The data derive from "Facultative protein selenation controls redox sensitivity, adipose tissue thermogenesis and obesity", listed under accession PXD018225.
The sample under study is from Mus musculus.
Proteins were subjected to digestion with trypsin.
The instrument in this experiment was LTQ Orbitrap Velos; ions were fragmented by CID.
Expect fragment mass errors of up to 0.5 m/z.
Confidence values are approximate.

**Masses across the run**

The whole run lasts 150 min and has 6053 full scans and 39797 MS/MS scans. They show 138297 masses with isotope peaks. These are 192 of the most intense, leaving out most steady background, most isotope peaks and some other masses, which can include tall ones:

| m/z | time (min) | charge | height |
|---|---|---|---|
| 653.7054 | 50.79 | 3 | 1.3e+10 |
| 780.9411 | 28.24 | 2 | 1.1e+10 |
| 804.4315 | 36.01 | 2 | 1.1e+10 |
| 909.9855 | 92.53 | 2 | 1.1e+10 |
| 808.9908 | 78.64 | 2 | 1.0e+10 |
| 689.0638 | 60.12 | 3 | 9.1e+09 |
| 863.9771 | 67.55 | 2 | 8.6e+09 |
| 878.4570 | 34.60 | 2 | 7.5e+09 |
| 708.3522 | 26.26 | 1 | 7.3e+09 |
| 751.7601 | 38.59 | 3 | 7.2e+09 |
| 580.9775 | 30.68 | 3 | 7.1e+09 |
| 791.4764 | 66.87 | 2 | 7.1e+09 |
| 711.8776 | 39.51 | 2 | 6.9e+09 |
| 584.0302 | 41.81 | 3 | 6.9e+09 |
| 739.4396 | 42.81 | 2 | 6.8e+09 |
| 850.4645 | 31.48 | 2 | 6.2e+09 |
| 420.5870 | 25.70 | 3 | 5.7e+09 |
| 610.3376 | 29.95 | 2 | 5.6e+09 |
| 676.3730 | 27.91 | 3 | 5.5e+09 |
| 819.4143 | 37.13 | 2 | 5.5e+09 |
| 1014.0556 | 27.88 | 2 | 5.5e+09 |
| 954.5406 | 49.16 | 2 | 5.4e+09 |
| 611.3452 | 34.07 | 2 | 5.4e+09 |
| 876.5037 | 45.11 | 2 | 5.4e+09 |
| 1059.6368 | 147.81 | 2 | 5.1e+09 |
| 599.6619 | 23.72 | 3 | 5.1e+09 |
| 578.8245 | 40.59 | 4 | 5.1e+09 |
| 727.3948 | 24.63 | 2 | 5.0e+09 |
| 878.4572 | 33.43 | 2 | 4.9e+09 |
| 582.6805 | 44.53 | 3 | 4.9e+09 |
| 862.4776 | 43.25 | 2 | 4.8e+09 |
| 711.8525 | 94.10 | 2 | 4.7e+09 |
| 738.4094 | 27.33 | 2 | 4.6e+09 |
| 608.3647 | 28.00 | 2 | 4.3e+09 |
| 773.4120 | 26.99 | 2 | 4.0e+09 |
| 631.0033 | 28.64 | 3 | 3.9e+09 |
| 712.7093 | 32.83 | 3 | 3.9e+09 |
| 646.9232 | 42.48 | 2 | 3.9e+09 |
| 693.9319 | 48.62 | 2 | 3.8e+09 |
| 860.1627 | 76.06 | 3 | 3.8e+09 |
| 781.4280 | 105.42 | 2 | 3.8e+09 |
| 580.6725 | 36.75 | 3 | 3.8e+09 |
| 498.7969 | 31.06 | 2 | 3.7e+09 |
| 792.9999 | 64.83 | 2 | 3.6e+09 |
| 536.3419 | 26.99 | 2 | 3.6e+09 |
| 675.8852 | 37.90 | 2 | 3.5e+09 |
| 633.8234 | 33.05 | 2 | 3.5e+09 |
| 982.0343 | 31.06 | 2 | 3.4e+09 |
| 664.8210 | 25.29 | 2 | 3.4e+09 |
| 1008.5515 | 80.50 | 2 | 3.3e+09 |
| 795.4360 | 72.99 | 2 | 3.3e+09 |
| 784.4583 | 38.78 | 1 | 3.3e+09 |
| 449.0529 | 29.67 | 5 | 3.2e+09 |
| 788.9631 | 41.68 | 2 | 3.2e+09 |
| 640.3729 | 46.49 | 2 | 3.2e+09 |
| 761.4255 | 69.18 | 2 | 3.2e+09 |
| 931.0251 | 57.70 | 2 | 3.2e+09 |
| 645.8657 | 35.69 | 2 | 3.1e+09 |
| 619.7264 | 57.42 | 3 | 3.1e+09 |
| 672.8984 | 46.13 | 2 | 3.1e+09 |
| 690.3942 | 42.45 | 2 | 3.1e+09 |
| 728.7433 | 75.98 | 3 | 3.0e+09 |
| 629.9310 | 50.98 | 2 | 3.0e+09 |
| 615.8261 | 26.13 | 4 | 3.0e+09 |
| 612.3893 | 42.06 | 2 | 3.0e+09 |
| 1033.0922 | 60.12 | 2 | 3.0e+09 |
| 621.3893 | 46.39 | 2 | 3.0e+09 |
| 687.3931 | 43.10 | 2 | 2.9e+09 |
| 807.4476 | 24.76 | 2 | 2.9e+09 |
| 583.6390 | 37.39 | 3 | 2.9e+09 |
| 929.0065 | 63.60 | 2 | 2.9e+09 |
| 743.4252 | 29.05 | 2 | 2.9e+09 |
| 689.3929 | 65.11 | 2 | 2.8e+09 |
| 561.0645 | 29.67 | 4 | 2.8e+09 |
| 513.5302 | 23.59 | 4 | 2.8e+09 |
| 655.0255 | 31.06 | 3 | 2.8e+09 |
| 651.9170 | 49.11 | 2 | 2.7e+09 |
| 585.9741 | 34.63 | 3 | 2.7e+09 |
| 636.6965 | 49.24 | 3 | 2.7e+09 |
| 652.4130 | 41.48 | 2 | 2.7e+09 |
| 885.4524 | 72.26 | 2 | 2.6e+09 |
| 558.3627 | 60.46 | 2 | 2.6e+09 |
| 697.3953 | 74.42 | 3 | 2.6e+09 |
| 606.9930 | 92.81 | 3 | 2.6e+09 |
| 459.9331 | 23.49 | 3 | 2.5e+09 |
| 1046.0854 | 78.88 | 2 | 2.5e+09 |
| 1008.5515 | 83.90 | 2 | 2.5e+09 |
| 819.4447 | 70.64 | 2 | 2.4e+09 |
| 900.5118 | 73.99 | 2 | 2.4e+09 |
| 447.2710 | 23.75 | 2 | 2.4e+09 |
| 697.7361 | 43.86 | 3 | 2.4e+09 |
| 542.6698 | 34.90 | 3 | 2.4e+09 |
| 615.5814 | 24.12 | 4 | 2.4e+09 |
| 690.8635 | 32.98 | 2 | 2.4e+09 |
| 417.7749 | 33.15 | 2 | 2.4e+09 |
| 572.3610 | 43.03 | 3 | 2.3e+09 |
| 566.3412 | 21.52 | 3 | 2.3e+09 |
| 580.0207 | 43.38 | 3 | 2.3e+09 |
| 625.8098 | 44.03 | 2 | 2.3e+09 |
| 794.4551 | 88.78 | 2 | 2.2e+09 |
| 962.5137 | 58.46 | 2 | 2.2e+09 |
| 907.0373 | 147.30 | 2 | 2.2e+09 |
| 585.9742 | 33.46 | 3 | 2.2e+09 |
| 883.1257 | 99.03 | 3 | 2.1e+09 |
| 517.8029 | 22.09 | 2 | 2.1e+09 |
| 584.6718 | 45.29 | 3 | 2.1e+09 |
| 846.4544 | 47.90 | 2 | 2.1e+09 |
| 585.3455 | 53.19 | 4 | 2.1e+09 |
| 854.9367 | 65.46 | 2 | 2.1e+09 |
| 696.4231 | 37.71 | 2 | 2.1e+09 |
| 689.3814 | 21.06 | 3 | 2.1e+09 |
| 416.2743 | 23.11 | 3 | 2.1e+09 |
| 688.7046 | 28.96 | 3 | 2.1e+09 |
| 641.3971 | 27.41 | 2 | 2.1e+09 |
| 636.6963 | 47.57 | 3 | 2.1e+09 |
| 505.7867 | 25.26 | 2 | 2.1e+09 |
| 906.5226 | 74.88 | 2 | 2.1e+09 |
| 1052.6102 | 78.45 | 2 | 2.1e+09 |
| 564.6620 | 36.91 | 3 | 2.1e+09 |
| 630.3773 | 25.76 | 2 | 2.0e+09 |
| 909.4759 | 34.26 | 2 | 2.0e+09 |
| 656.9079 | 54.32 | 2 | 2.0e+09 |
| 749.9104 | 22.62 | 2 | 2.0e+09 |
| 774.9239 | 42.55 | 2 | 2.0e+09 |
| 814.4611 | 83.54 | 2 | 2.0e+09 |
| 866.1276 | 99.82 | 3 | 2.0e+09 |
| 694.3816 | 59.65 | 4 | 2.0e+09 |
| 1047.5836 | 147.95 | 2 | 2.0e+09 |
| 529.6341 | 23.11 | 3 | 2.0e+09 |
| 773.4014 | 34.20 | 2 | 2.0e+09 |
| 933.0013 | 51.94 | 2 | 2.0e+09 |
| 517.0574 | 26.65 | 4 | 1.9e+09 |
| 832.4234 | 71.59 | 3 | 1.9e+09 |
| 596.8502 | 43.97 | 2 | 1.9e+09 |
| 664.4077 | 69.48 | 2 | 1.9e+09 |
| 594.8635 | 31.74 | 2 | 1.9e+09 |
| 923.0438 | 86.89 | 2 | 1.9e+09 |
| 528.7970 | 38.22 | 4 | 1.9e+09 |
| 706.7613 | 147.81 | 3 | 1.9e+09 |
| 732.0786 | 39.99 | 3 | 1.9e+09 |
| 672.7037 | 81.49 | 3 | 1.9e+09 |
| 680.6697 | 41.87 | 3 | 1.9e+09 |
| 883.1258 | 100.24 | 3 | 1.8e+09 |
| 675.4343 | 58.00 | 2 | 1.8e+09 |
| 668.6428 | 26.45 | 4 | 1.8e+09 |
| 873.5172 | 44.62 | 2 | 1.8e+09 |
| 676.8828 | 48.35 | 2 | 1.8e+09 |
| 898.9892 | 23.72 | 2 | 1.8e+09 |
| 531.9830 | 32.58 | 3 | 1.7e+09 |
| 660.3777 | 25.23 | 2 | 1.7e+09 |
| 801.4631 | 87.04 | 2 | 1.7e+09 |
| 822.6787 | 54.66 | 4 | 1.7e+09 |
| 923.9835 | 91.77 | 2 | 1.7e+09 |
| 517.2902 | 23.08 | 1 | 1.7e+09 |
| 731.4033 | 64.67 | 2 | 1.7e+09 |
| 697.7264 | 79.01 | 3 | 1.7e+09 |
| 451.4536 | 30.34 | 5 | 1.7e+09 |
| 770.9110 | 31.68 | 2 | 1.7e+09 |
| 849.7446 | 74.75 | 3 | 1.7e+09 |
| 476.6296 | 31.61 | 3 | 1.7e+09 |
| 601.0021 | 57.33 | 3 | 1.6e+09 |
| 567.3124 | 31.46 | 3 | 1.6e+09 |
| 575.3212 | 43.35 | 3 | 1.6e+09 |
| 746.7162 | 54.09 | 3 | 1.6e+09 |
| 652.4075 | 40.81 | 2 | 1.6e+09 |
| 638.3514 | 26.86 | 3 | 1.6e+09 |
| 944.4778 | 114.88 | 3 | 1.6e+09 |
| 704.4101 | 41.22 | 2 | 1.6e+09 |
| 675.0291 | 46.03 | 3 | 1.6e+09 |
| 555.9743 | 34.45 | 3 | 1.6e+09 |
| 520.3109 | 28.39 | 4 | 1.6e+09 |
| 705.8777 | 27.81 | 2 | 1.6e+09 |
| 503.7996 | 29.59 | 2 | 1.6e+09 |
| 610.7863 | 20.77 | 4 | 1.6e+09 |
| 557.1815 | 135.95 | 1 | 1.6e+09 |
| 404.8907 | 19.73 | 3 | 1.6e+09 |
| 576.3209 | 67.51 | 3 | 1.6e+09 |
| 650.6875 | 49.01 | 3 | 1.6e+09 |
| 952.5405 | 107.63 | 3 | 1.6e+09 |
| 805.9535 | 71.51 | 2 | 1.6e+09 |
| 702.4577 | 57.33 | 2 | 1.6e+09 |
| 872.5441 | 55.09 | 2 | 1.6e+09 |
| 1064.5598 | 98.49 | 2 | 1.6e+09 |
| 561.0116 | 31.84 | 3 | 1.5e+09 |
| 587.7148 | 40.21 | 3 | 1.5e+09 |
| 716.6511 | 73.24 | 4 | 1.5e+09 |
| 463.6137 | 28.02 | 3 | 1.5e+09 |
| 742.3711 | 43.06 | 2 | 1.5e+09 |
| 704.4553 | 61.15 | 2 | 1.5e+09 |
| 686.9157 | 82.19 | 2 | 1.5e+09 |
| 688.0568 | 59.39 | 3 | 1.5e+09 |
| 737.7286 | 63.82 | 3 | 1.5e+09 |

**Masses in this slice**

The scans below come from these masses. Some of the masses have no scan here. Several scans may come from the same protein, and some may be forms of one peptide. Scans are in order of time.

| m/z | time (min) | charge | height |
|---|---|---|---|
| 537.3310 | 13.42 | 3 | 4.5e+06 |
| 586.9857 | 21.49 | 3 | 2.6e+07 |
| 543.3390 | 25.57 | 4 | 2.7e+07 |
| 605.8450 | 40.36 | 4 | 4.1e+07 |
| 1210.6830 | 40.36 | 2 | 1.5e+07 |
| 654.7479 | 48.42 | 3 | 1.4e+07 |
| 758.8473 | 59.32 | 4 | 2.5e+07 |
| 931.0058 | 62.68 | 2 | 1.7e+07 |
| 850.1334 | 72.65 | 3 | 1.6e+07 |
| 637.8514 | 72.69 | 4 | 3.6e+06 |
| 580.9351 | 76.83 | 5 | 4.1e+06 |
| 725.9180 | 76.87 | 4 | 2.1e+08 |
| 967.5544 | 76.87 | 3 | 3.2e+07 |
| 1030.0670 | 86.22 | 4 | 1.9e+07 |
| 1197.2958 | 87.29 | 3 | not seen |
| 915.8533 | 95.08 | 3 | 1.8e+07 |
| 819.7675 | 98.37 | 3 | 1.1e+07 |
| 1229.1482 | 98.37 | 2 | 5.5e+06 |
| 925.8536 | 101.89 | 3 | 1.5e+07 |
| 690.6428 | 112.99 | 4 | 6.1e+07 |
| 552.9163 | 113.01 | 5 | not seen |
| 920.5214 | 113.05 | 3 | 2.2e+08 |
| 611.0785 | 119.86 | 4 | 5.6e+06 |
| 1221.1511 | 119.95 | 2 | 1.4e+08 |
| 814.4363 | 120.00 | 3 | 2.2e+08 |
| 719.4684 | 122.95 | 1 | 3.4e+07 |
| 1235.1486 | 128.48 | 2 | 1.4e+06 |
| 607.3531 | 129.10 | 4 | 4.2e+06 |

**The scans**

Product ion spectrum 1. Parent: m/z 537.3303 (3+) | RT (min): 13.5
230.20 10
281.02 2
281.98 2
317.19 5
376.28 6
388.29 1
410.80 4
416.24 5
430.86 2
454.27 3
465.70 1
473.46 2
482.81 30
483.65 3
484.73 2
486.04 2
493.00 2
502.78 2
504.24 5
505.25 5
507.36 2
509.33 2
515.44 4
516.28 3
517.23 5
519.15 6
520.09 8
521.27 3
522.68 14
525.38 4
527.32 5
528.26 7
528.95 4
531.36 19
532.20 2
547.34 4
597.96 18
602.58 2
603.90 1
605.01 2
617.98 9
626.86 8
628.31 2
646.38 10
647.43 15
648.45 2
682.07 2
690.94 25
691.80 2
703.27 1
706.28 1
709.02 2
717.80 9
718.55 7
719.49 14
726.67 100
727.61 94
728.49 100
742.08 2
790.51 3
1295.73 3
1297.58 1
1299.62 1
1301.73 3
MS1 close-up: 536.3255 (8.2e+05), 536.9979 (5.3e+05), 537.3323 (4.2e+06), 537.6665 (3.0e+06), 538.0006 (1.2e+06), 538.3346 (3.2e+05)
Top candidate: [TMT6plex]-SVTEGSSK[TMT6plex]K[TMT6plex] (99%)
Explained peaks:
- b1, 317.19
- y1, 376.28
- y3^2, 410.80
- b2, 416.24
- y4^2, 454.27
- y5^2, 482.81
- b3, 517.23
- prec-H2O^3, 531.36
- y6^2, 547.34
- y7^2, 597.96
- b8^2, 617.98
- b4, 646.38
- y8^2, 647.43
- b6, 790.51

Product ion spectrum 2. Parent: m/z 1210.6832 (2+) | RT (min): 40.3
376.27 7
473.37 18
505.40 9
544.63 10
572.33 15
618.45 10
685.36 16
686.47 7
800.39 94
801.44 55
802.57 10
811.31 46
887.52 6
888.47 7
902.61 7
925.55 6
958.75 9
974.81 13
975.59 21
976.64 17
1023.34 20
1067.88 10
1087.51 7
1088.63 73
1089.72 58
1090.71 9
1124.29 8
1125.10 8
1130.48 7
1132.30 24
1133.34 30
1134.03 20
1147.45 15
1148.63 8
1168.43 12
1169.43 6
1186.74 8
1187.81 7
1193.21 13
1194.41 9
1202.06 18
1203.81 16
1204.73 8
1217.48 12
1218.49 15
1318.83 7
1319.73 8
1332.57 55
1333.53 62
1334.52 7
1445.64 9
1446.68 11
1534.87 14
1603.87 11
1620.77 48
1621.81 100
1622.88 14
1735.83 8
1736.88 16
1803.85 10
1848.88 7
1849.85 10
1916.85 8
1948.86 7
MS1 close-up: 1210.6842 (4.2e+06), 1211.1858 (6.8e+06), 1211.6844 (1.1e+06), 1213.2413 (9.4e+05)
Top candidate: [TMT6plex]-GGEVLDSSQDDIK[TMT6plex]LEK[TMT6plex] (99%)
Explained peaks:
- y1, 376.27
- b3, 473.37
- y2, 505.40
- b4, 572.33
- y3, 618.45
- b5, 685.36
- b5 iso1, 686.47
- b6, 800.39
- b6 iso1, 801.44
- y10^2, 811.31
- b7, 887.52
- y13^2, 974.81
- y4, 975.59
- y4 iso1, 976.64
- y15^2, 1067.88
- y5, 1088.63
- y5 iso1, 1089.72
- y6-NH3, 1186.74
- y6-NH3 iso1, 1187.81
- y6, 1203.81
- y6 iso1, 1204.73
- b10, 1217.48
- y7, 1318.83
- b11, 1332.57
- b12, 1445.64
- y8, 1446.68
- y10-NH3, 1603.87
- y10, 1620.77
- y11, 1735.83
- y12, 1848.88
- y12 iso1, 1849.85

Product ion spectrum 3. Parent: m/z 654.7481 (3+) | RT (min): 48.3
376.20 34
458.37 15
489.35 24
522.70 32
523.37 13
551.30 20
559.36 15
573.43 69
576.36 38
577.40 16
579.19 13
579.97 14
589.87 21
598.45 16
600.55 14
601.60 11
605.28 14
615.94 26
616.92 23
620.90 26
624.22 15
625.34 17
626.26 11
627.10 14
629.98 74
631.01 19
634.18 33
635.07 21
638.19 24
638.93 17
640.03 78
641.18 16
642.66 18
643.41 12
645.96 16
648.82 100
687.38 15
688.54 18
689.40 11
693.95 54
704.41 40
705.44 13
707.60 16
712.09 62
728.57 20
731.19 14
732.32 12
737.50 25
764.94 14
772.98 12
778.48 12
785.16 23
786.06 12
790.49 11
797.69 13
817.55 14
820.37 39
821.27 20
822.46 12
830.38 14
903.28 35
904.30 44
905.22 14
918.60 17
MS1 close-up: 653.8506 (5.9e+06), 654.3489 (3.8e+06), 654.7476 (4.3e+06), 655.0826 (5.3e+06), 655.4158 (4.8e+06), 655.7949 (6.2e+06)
Top candidate: [TMT6plex]-K[TMT6plex]SLQETIQSLK[TMT6plex] (99%)
Explained peaks:
- y1, 376.20
- b4^2, 458.37
- y2, 489.35
- b5^2, 522.70
- a1 or y3-NH3, 559.36
- b6^2, 573.43
- y3, 576.36
- y3 iso1, 577.40
- b7^2, 629.98
- prec-H2O^3, 648.82
- y10^2, 688.54
- b8^2, 693.95
- y4, 704.41
- y4 iso1, 705.44
- b9^2, 737.50
- y5, 817.55
- y6, 918.60

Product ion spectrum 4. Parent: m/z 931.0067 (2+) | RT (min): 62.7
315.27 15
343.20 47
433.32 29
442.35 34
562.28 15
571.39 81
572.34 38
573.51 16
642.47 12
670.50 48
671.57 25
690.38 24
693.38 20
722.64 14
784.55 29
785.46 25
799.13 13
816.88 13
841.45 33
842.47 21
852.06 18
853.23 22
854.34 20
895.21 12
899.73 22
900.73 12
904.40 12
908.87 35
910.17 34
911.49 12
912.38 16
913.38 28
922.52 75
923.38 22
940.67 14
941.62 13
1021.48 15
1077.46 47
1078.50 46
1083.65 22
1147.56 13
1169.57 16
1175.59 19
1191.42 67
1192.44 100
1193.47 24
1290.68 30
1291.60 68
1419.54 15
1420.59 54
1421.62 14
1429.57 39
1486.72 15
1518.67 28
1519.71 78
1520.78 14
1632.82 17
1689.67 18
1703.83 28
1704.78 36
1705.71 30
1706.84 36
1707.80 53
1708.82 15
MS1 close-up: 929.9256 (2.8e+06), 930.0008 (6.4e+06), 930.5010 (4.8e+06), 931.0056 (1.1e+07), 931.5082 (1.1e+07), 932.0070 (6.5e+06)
Top candidate: [TMT6plex]-IVEVNGVC[Nethylmaleimide]MEGK[TMT6plex] (99%)
Explained peaks:
- a1, 315.27
- b1, 343.20
- y2, 433.32
- b2, 442.35
- y3, 562.28
- b3, 571.39
- b3 iso1, 572.34
- a4, 642.47
- b4, 670.50
- b4 iso1, 671.57
- y4, 693.38
- b5, 784.55
- b6, 841.45
- b6 iso1, 842.47
- y5-NH3, 904.40
- b7, 940.67
- y7, 1077.46
- y8, 1191.42
- y9, 1290.68
- y10, 1419.54
- y11, 1518.67

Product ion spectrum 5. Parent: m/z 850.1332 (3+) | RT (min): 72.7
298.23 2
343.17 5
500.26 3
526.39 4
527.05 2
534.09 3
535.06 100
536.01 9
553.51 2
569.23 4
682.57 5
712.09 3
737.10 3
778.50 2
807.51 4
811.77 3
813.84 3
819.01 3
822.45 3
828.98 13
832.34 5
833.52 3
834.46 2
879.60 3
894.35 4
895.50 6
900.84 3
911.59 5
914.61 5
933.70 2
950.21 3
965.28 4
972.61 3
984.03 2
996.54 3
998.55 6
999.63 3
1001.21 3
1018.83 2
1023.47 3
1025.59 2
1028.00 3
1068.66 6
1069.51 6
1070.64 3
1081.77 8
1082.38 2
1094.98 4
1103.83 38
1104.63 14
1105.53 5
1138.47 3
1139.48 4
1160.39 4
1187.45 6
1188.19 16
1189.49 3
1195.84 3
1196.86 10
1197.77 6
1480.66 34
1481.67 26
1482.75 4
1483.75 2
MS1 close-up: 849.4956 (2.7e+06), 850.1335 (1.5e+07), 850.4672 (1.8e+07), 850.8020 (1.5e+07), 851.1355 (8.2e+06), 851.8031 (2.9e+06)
Top candidate: [TMT6plex]-LPLWQQAC[Nethylmaleimide]ADPNK[TMT6plex]IPDR (90%)
Explained peaks:
- b1, 343.17
- y4, 500.26
- y7^2, 535.06
- b3, 553.51
- y14^2, 998.55
- y7, 1068.66
- b14^2, 1081.77
- y16^2, 1103.83
- b10, 1480.66
- b10 iso1, 1481.67

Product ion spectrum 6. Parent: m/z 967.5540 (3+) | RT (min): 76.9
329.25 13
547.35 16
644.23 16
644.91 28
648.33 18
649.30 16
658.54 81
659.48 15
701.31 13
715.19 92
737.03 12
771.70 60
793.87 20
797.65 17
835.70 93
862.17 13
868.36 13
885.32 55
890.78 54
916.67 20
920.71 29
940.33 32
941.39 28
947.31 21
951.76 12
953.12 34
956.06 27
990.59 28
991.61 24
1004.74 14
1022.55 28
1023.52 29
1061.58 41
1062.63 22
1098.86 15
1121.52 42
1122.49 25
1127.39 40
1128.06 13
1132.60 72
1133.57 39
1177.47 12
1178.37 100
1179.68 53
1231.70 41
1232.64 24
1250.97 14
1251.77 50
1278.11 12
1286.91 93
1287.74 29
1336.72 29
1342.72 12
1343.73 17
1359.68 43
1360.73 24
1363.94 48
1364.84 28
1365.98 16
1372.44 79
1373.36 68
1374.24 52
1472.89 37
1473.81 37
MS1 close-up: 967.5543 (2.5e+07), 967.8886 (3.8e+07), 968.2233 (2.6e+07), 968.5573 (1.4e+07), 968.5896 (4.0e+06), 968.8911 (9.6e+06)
Top candidate: [TMT6plex]-VAFTGSTEVGHLIQVAAGSSNLK[TMT6plex]R (99%)
Explained peaks:
- b1, 329.25
- b3, 547.35
- b4, 648.33
- b11^2, 658.54
- b12^2, 715.19
- y12^2, 737.03
- b13^2, 771.70
- y13^2, 793.87
- b14^2, 835.70
- y14^2, 862.17
- b15^2, 885.32
- y15^2, 890.78
- b16^2, 920.71
- y16^2, 940.33
- b17^2, 956.06
- y7, 990.59
- y17^2, 1004.74
- b8, 1022.55
- y8, 1061.58
- y8 iso1, 1062.63
- y19^2, 1098.86
- b9, 1121.52
- b9 iso1, 1122.49
- y20^2, 1127.39
- y9, 1132.60
- y9 iso1, 1133.57
- y21^2, 1177.47
- y10, 1231.70
- y10 iso1, 1232.64
- y22^2, 1250.97
- y23^2, 1286.91
- y11-NH3, 1342.72
- y11, 1359.68
- y11 iso1, 1360.73
- b23^2, 1363.94
- y12, 1472.89
- y12 iso1, 1473.81

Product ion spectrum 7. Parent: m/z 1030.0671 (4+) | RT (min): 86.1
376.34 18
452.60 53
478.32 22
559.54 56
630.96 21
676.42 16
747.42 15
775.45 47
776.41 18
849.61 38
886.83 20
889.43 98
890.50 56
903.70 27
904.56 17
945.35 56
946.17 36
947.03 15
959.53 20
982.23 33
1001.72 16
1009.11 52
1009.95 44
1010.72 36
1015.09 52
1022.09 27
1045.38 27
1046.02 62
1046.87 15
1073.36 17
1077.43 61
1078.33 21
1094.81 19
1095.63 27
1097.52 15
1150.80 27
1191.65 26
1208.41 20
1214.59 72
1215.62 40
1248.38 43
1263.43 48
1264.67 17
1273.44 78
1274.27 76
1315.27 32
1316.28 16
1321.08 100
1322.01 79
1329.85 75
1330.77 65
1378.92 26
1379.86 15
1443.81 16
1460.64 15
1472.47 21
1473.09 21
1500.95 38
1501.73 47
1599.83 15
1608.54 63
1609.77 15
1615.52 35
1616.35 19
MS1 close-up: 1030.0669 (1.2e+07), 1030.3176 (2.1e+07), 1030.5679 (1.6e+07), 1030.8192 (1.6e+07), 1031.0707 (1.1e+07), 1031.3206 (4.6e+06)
Top candidate: [TMT6plex]-TFPTVNPSTGEVIC[Nethylmaleimide]QVAEGNK[TMT6plex]EDVDK[TMT6plex]AVK[TMT6plex] (99%)
Explained peaks:
- y1, 376.34
- y4^2, 452.60
- b2, 478.32
- y6^2, 559.54
- b4, 676.42
- a5, 747.42
- b5, 775.45
- b5 iso1, 776.41
- b6, 889.43
- b6 iso1, 890.50
- y4, 903.70
- y4 iso1, 904.56
- y20^3, 982.23
- y5-NH3, 1001.72
- b8, 1073.36
- y14^2, 1095.63
- b28^3, 1248.38
- y28^3, 1263.43
- y16^2, 1273.44
- y17^2, 1329.85
- b21^2, 1378.92
- y20^2, 1472.47
- b23^2, 1500.95

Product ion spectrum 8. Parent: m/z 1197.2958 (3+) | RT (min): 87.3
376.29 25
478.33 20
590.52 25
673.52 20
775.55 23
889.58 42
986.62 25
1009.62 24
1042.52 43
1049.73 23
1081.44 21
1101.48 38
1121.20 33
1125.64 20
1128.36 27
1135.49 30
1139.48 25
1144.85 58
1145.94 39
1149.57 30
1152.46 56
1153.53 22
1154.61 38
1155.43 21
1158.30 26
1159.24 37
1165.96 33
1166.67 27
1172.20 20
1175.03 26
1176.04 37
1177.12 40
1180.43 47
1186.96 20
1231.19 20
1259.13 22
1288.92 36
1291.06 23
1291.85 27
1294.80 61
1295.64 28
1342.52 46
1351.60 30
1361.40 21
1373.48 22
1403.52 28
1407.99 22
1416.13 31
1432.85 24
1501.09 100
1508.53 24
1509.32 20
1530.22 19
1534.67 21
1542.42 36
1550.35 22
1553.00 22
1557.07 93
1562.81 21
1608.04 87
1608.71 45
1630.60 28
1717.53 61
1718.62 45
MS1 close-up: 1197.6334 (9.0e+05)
Compared with scan 7, this peptide measures about 527.37 Da lighter. Recurring here: scan 7's b2, b5, b6, b23^2 and y1. Moved by the same mass, divided by the ion's charge: scan 7's y16^2 to 1009.62 (y13^2 here).
Top candidate: [TMT6plex]-TFPTVNPSTGEVIC[Nethylmaleimide]QVAEGNK[TMT6plex]EDVDK[TMT6plex] (99%)
Explained peaks:
- y1, 376.29
- b2, 478.33
- y3, 590.52
- y13^3, 673.52
- b5, 775.55
- b6, 889.58
- b7, 986.62
- y13^2, 1009.62
- y16^2, 1180.43
- y18^2, 1259.13
- y20^2, 1351.60
- b23^2, 1501.09
- y23^2, 1508.53
- b24^2, 1550.35
- y24^2, 1557.07
- y10, 1562.81
- b25^2, 1608.04
- y25^2, 1630.60

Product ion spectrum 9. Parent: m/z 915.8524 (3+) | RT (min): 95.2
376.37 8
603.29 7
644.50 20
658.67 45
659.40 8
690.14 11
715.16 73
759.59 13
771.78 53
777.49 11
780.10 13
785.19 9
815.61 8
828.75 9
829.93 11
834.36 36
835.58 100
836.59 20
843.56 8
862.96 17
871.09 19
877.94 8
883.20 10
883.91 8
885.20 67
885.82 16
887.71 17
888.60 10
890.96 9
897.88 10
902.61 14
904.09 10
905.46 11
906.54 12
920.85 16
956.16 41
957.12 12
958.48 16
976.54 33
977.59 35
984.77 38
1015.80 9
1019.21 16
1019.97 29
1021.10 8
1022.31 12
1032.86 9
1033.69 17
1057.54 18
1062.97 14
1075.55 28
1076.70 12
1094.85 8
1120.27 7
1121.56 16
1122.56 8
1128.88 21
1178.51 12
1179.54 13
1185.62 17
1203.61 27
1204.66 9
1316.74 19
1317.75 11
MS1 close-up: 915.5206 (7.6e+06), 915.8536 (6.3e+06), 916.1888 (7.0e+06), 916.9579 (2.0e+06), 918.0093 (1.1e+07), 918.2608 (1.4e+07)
Compared with scan 6, the neutral mass is about 155.10 Da lighter. Shared peaks include scan 6's b9, b11^2, b12^2, b13^2, b14^2, b15^2, b16^2 and b17^2. Shifted by that mass, divided by the ion's charge: scan 6's y12^2 to 659.40 (y11^2 here), y16^2 to 862.96 (y15^2 here).
Top candidate: [TMT6plex]-VAFTGSTEVGHLIQ[Deamidated]VAAGSSNLK[TMT6plex] (85%)
Explained peaks:
- y1, 376.37
- y3, 603.29
- b11^2, 658.67
- y11^2, 659.40
- b12^2, 715.16
- b13^2, 771.78
- y5, 777.49
- y6, 834.36
- b14^2, 835.58
- y15^2, 862.96
- b15^2, 885.20
- y7, 905.46
- b16^2, 920.85
- b17^2, 956.16
- y8-H2O, 958.48
- y8, 976.54
- y17^2, 977.59
- b18^2, 984.77
- b8, 1022.31
- y9-H2O, 1057.54
- y9, 1075.55
- y9 iso1, 1076.70
- b21-H2O^2, 1120.27
- b9, 1121.56
- b9 iso1, 1122.56
- b10, 1178.51
- b22^2, 1185.62

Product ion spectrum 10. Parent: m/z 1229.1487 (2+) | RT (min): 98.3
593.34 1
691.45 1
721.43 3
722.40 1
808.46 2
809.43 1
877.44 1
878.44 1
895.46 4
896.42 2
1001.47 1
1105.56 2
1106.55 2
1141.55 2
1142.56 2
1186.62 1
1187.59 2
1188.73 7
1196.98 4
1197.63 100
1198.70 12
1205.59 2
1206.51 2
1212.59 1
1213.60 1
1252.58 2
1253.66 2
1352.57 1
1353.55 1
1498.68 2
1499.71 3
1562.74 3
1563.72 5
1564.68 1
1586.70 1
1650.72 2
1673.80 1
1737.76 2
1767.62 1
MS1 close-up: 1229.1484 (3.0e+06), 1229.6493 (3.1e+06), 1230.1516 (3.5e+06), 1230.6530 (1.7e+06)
Top candidate: [TMT6plex]-SIYQSSPLFGM[Oxidation]YFSVEK[TMT6plex] (90%)
Explained peaks:
- b3, 593.34
- y4, 691.45
- b4, 721.43
- b4 iso1, 722.40
- b5, 808.46
- b5 iso1, 809.43
- b6-H2O, 877.44
- b6, 895.46
- b6 iso1, 896.42
- b8, 1105.56
- b8 iso1, 1106.55
- y8-H2O, 1187.59
- b9, 1252.58
- y11, 1562.74

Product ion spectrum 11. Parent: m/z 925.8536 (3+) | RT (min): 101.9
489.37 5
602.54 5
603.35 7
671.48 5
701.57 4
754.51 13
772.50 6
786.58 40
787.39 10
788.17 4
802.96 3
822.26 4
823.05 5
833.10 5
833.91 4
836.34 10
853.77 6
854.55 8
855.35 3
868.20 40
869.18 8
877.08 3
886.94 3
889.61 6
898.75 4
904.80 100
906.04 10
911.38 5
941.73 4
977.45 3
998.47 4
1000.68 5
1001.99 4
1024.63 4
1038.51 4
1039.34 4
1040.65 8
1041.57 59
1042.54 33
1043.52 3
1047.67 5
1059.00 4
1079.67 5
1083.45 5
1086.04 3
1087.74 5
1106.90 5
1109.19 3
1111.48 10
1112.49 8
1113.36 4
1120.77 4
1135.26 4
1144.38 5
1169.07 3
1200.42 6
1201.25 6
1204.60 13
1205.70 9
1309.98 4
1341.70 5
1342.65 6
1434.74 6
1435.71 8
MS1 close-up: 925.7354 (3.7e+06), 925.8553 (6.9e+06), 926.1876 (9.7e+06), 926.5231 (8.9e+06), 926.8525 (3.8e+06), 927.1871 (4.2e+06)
Top candidate: [TMT6plex]-FTQNM[Oxidation]MLPIIHYPNEVIIK[TMT6plex] (50%); [TMT6plex]-FTQNMM[Oxidation]LPIIHYPNEVIIK[TMT6plex] (50%)
Explained peaks (top candidate):
- y2, 489.37
- y9^2, 671.48
- y4, 701.57
- b11^2, 786.58
- y12^2, 833.10
- b12^2, 868.20
- y13^2, 889.61
- b6, 998.47
- y7, 1041.57
- y7 iso1, 1042.54
- b16^2, 1087.74
- b7, 1111.48
- b7 iso1, 1112.49
- y8, 1204.60
- y8 iso1, 1205.70
- y9, 1341.70
- b10, 1434.74

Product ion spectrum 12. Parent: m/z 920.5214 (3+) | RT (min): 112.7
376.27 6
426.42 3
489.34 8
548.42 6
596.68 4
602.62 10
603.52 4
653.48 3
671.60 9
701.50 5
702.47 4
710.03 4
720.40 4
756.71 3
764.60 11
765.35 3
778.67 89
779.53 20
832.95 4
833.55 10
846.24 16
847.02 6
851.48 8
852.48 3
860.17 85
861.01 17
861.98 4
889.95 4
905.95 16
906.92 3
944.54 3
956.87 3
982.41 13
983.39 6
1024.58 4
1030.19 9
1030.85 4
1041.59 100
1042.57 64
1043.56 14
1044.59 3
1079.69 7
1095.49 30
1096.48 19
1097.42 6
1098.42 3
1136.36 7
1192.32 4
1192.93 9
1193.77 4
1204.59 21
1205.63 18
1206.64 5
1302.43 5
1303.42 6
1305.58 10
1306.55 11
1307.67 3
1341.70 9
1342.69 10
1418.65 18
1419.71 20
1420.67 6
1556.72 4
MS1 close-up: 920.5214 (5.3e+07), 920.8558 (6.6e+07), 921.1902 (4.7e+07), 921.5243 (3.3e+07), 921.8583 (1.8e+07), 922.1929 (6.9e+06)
Top candidate: [TMT6plex]-FTQNMMLPIIHYPNEVIIK[TMT6plex] (99%)
Explained peaks:
- y1, 376.27
- y2, 489.34
- y3 or y8^2, 602.62
- b9^2, 653.48
- y9^2, 671.60
- y4, 701.50
- b10^2, 710.03
- b4, 720.40
- b11^2, 778.67
- y12^2, 832.95
- b12^2, 860.17
- y6, 944.54
- b6, 982.41
- b6 iso1, 983.39
- y7-NH3, 1024.58
- b15^2, 1030.19
- y7, 1041.59
- y7 iso1, 1042.57
- b16^2, 1079.69
- b7, 1095.49
- b7 iso1, 1096.48
- b17^2, 1136.36
- b18^2, 1192.93
- y8, 1204.59
- y8 iso1, 1205.63
- b9, 1305.58
- y9, 1341.70
- b10, 1418.65
- b10 iso1, 1419.71

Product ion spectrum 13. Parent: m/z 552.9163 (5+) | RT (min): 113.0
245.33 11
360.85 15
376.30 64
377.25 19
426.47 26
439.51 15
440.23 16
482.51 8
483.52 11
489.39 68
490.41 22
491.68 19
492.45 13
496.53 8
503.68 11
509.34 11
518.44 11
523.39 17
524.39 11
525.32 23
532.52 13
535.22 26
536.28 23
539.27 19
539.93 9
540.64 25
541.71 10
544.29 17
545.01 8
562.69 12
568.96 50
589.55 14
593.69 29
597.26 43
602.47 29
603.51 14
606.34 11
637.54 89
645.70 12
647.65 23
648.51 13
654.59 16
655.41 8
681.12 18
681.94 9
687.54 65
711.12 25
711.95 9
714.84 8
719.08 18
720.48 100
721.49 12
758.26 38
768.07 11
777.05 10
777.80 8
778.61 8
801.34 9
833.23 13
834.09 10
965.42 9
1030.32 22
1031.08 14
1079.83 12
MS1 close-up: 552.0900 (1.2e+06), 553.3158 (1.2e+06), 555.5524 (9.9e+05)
Top candidate: [TMT6plex]-FTQNMMLPIIHYPNEVIIK[TMT6plex] at M+1 (98%)
Explained peaks:
- y2^2, 245.33
- y1, 376.30
- y2, 489.39
- y2 iso1, 490.41
- y3, 602.47
- y3 iso1, 603.51
- b3, 606.34
- y14^3, 637.54
- y16^3 or y10-H2O^2, 719.08
- b4, 720.48
- b4 iso1, 721.49
- b11^2, 778.61
- y12^2, 833.23
- b6-NH3 or b14^2, 965.42
- b15^2, 1030.32
- b16^2, 1079.83

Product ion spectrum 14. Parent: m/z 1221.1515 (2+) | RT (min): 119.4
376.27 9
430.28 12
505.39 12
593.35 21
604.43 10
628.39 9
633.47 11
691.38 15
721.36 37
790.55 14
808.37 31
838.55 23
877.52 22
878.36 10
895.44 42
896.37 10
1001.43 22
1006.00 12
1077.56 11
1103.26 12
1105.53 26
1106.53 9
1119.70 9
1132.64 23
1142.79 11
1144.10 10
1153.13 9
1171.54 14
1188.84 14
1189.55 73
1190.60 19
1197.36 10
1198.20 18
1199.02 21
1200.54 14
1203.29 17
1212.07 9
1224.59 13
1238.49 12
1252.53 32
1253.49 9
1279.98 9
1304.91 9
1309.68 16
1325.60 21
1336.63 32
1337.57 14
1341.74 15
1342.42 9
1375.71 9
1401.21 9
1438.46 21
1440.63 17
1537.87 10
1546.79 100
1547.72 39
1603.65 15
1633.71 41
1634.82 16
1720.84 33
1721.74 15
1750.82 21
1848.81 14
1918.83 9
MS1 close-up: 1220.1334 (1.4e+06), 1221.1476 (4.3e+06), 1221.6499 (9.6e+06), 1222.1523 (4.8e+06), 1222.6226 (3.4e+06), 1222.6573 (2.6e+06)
Compared with scan 10, this peptide measures about 15.99 Da lighter. The peaks in common include that scan's b3, b4, b5, b6, b8, b9 and y4. Shifted by that mass: that scan's y11 to 1546.79.
Top candidate: [TMT6plex]-SIYQSSPLFGMYFSVEK[TMT6plex] (99%)
Explained peaks:
- y1, 376.27
- b2, 430.28
- y2, 505.39
- b3, 593.35
- y3, 604.43
- y4, 691.38
- b4, 721.36
- b5, 808.37
- y5, 838.55
- b6-H2O, 877.52
- b6, 895.44
- b6 iso1, 896.37
- y6, 1001.43
- a8, 1077.56
- b8, 1105.53
- b8 iso1, 1106.53
- y7, 1132.64
- y8-H2O, 1171.54
- y8, 1189.55
- y8 iso1, 1190.60
- prec-H2O^2, 1212.07
- a9, 1224.59
- b9, 1252.53
- b9 iso1, 1253.49
- b10, 1309.68
- y9, 1336.63
- y9 iso1, 1337.57
- b11, 1440.63
- y11, 1546.79
- y11 iso1, 1547.72
- b12, 1603.65
- y12, 1633.71
- y12 iso1, 1634.82
- y13, 1720.84
- y13 iso1, 1721.74
- b13, 1750.82
- y14, 1848.81
- b15-H2O, 1918.83

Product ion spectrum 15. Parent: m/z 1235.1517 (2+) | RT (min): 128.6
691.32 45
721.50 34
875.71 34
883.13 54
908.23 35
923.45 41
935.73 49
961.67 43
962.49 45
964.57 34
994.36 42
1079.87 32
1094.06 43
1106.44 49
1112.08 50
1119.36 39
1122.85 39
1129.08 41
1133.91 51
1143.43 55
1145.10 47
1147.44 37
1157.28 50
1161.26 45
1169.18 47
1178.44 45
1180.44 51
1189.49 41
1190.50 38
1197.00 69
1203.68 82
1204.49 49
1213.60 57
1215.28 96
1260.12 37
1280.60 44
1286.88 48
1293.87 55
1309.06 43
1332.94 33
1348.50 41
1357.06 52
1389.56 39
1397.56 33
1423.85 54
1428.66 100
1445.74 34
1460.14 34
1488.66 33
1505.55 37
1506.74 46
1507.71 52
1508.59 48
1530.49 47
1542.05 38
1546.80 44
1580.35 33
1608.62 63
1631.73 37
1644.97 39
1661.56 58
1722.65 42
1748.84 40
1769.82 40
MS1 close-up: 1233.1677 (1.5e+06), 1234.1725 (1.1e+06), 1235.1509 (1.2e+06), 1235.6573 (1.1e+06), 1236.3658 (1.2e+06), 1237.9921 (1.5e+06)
Top candidate: [TMT6plex]-SIYQSS[Formyl]PLFGMYFSVEK[TMT6plex] (20%); [TMT6plex]-SIYQS[Formyl]SPLFGMYFSVEK[TMT6plex] (20%)
Explained peaks (top candidate):
- y4, 691.32
- b4, 721.50
- b6, 923.45
- y8, 1189.49
- y8 iso1, 1190.50
- b9, 1280.60
- y11, 1546.80
- b12, 1631.73
- y13, 1748.84

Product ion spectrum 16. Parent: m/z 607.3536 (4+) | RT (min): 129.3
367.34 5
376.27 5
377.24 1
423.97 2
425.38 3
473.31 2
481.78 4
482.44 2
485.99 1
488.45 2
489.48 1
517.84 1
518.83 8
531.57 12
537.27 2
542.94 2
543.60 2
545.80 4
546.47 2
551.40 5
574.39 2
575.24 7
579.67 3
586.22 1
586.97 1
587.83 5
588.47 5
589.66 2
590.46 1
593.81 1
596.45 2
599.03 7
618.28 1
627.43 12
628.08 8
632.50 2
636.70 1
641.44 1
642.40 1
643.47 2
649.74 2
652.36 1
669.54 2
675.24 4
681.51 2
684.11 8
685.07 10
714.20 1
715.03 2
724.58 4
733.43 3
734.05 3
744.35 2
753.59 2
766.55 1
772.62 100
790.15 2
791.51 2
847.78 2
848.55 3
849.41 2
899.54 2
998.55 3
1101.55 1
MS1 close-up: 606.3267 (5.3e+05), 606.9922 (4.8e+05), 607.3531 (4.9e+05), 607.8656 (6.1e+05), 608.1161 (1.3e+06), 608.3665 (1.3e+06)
Top candidate: [TMT6plex]-SVVNM[Oxidation]ADVIYK[TMT6plex]DQLK[TMT6plex] (30%); [TMT6plex]-HLVGLWTADNTTATNLLK[TMT6plex] (10%)
Explained peaks (top candidate):
- y1, 376.27
- y1 iso1, 377.24
- b7^2, 481.78
- b8^2, 531.57
- b9^2, 587.83
- b10^2, 669.54
- y11^2, 899.54

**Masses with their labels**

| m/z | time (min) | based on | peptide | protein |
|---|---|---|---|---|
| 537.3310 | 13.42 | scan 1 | [TMT6plex]-SVTEGSSK[TMT6plex]K[TMT6plex] | Clpx |
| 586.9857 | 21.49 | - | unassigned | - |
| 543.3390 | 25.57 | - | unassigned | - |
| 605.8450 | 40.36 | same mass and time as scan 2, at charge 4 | [TMT6plex]-GGEVLDSSQDDIK[TMT6plex]LEK[TMT6plex] | Clpx |
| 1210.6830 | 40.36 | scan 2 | [TMT6plex]-GGEVLDSSQDDIK[TMT6plex]LEK[TMT6plex] | Clpx |
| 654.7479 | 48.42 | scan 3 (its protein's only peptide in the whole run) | [TMT6plex]-K[TMT6plex]SLQETIQSLK[TMT6plex] | Tmem214 (rests on one peptide) |
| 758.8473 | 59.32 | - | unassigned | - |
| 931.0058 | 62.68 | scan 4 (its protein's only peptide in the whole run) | [TMT6plex]-IVEVNGVC[Nethylmaleimide]MEGK[TMT6plex] | Nherf1 (rests on one peptide) |
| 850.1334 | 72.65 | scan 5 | [TMT6plex]-LPLWQQAC[Nethylmaleimide]ADPNK[TMT6plex]IPDR | Baiap2 |
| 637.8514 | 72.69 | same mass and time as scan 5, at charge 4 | [TMT6plex]-LPLWQQAC[Nethylmaleimide]ADPNK[TMT6plex]IPDR | Baiap2 |
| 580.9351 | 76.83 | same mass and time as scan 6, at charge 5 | [TMT6plex]-VAFTGSTEVGHLIQVAAGSSNLK[TMT6plex]R | Aldh2 |
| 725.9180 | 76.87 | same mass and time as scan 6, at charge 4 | [TMT6plex]-VAFTGSTEVGHLIQVAAGSSNLK[TMT6plex]R | Aldh2 |
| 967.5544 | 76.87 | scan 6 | [TMT6plex]-VAFTGSTEVGHLIQVAAGSSNLK[TMT6plex]R | Aldh2 |
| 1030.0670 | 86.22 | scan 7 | [TMT6plex]-TFPTVNPSTGEVIC[Nethylmaleimide]QVAEGNK[TMT6plex]EDVDK[TMT6plex]AVK[TMT6plex] | Aldh2 |
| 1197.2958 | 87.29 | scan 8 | [TMT6plex]-TFPTVNPSTGEVIC[Nethylmaleimide]QVAEGNK[TMT6plex]EDVDK[TMT6plex] | Aldh2 |
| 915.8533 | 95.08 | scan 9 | [TMT6plex]-VAFTGSTEVGHLIQ[Deamidated]VAAGSSNLK[TMT6plex] | Aldh2 |
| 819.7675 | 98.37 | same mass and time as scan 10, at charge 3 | [TMT6plex]-SIYQSSPLFGM[Oxidation]YFSVEK[TMT6plex] | Mtarc2 |
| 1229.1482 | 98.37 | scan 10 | [TMT6plex]-SIYQSSPLFGM[Oxidation]YFSVEK[TMT6plex] | Mtarc2 |
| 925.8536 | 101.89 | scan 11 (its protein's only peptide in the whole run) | [TMT6plex]-FTQNM[Oxidation]MLPIIHYPNEVIIK[TMT6plex] (site uncertain) | Rtn4ip1 (rests on one peptide) |
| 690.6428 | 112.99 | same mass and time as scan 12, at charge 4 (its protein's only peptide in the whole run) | [TMT6plex]-FTQNMMLPIIHYPNEVIIK[TMT6plex] | Rtn4ip1 (rests on one peptide) |
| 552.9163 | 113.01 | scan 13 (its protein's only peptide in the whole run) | [TMT6plex]-FTQNMMLPIIHYPNEVIIK[TMT6plex] at M+1 | Rtn4ip1 (rests on one peptide) |
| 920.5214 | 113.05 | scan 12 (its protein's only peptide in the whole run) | [TMT6plex]-FTQNMMLPIIHYPNEVIIK[TMT6plex] | Rtn4ip1 (rests on one peptide) |
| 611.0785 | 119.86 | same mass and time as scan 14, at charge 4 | [TMT6plex]-SIYQSSPLFGMYFSVEK[TMT6plex] | Mtarc2 |
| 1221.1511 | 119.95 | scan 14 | [TMT6plex]-SIYQSSPLFGMYFSVEK[TMT6plex] | Mtarc2 |
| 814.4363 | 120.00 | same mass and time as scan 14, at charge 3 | [TMT6plex]-SIYQSSPLFGMYFSVEK[TMT6plex] | Mtarc2 |
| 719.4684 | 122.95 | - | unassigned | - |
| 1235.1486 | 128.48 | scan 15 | [TMT6plex]-SIYQSS[Formyl]PLFGMYFSVEK[TMT6plex] (only a guess) | Mtarc2, if the peptide is right |
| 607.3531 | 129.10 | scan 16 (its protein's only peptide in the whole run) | [TMT6plex]-SVVNM[Oxidation]ADVIYK[TMT6plex]DQLK[TMT6plex] (only a guess) | Adam22, if the peptide is right (rests on one peptide) |

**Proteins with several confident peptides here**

- Scans 1 and 2: 2 peptides of ATP-dependent clpX-like chaperone, mitochondrial (Clpx, Q9JHS4). These scans cover residues 83-91 and 272-287 of its 634 residues.
- Scans 6, 7, 8 and 9: 4 peptides of Aldehyde dehydrogenase, mitochondrial (Aldh2, P47738). These scans cover residues 55-83 and 260-283 of its 519 residues.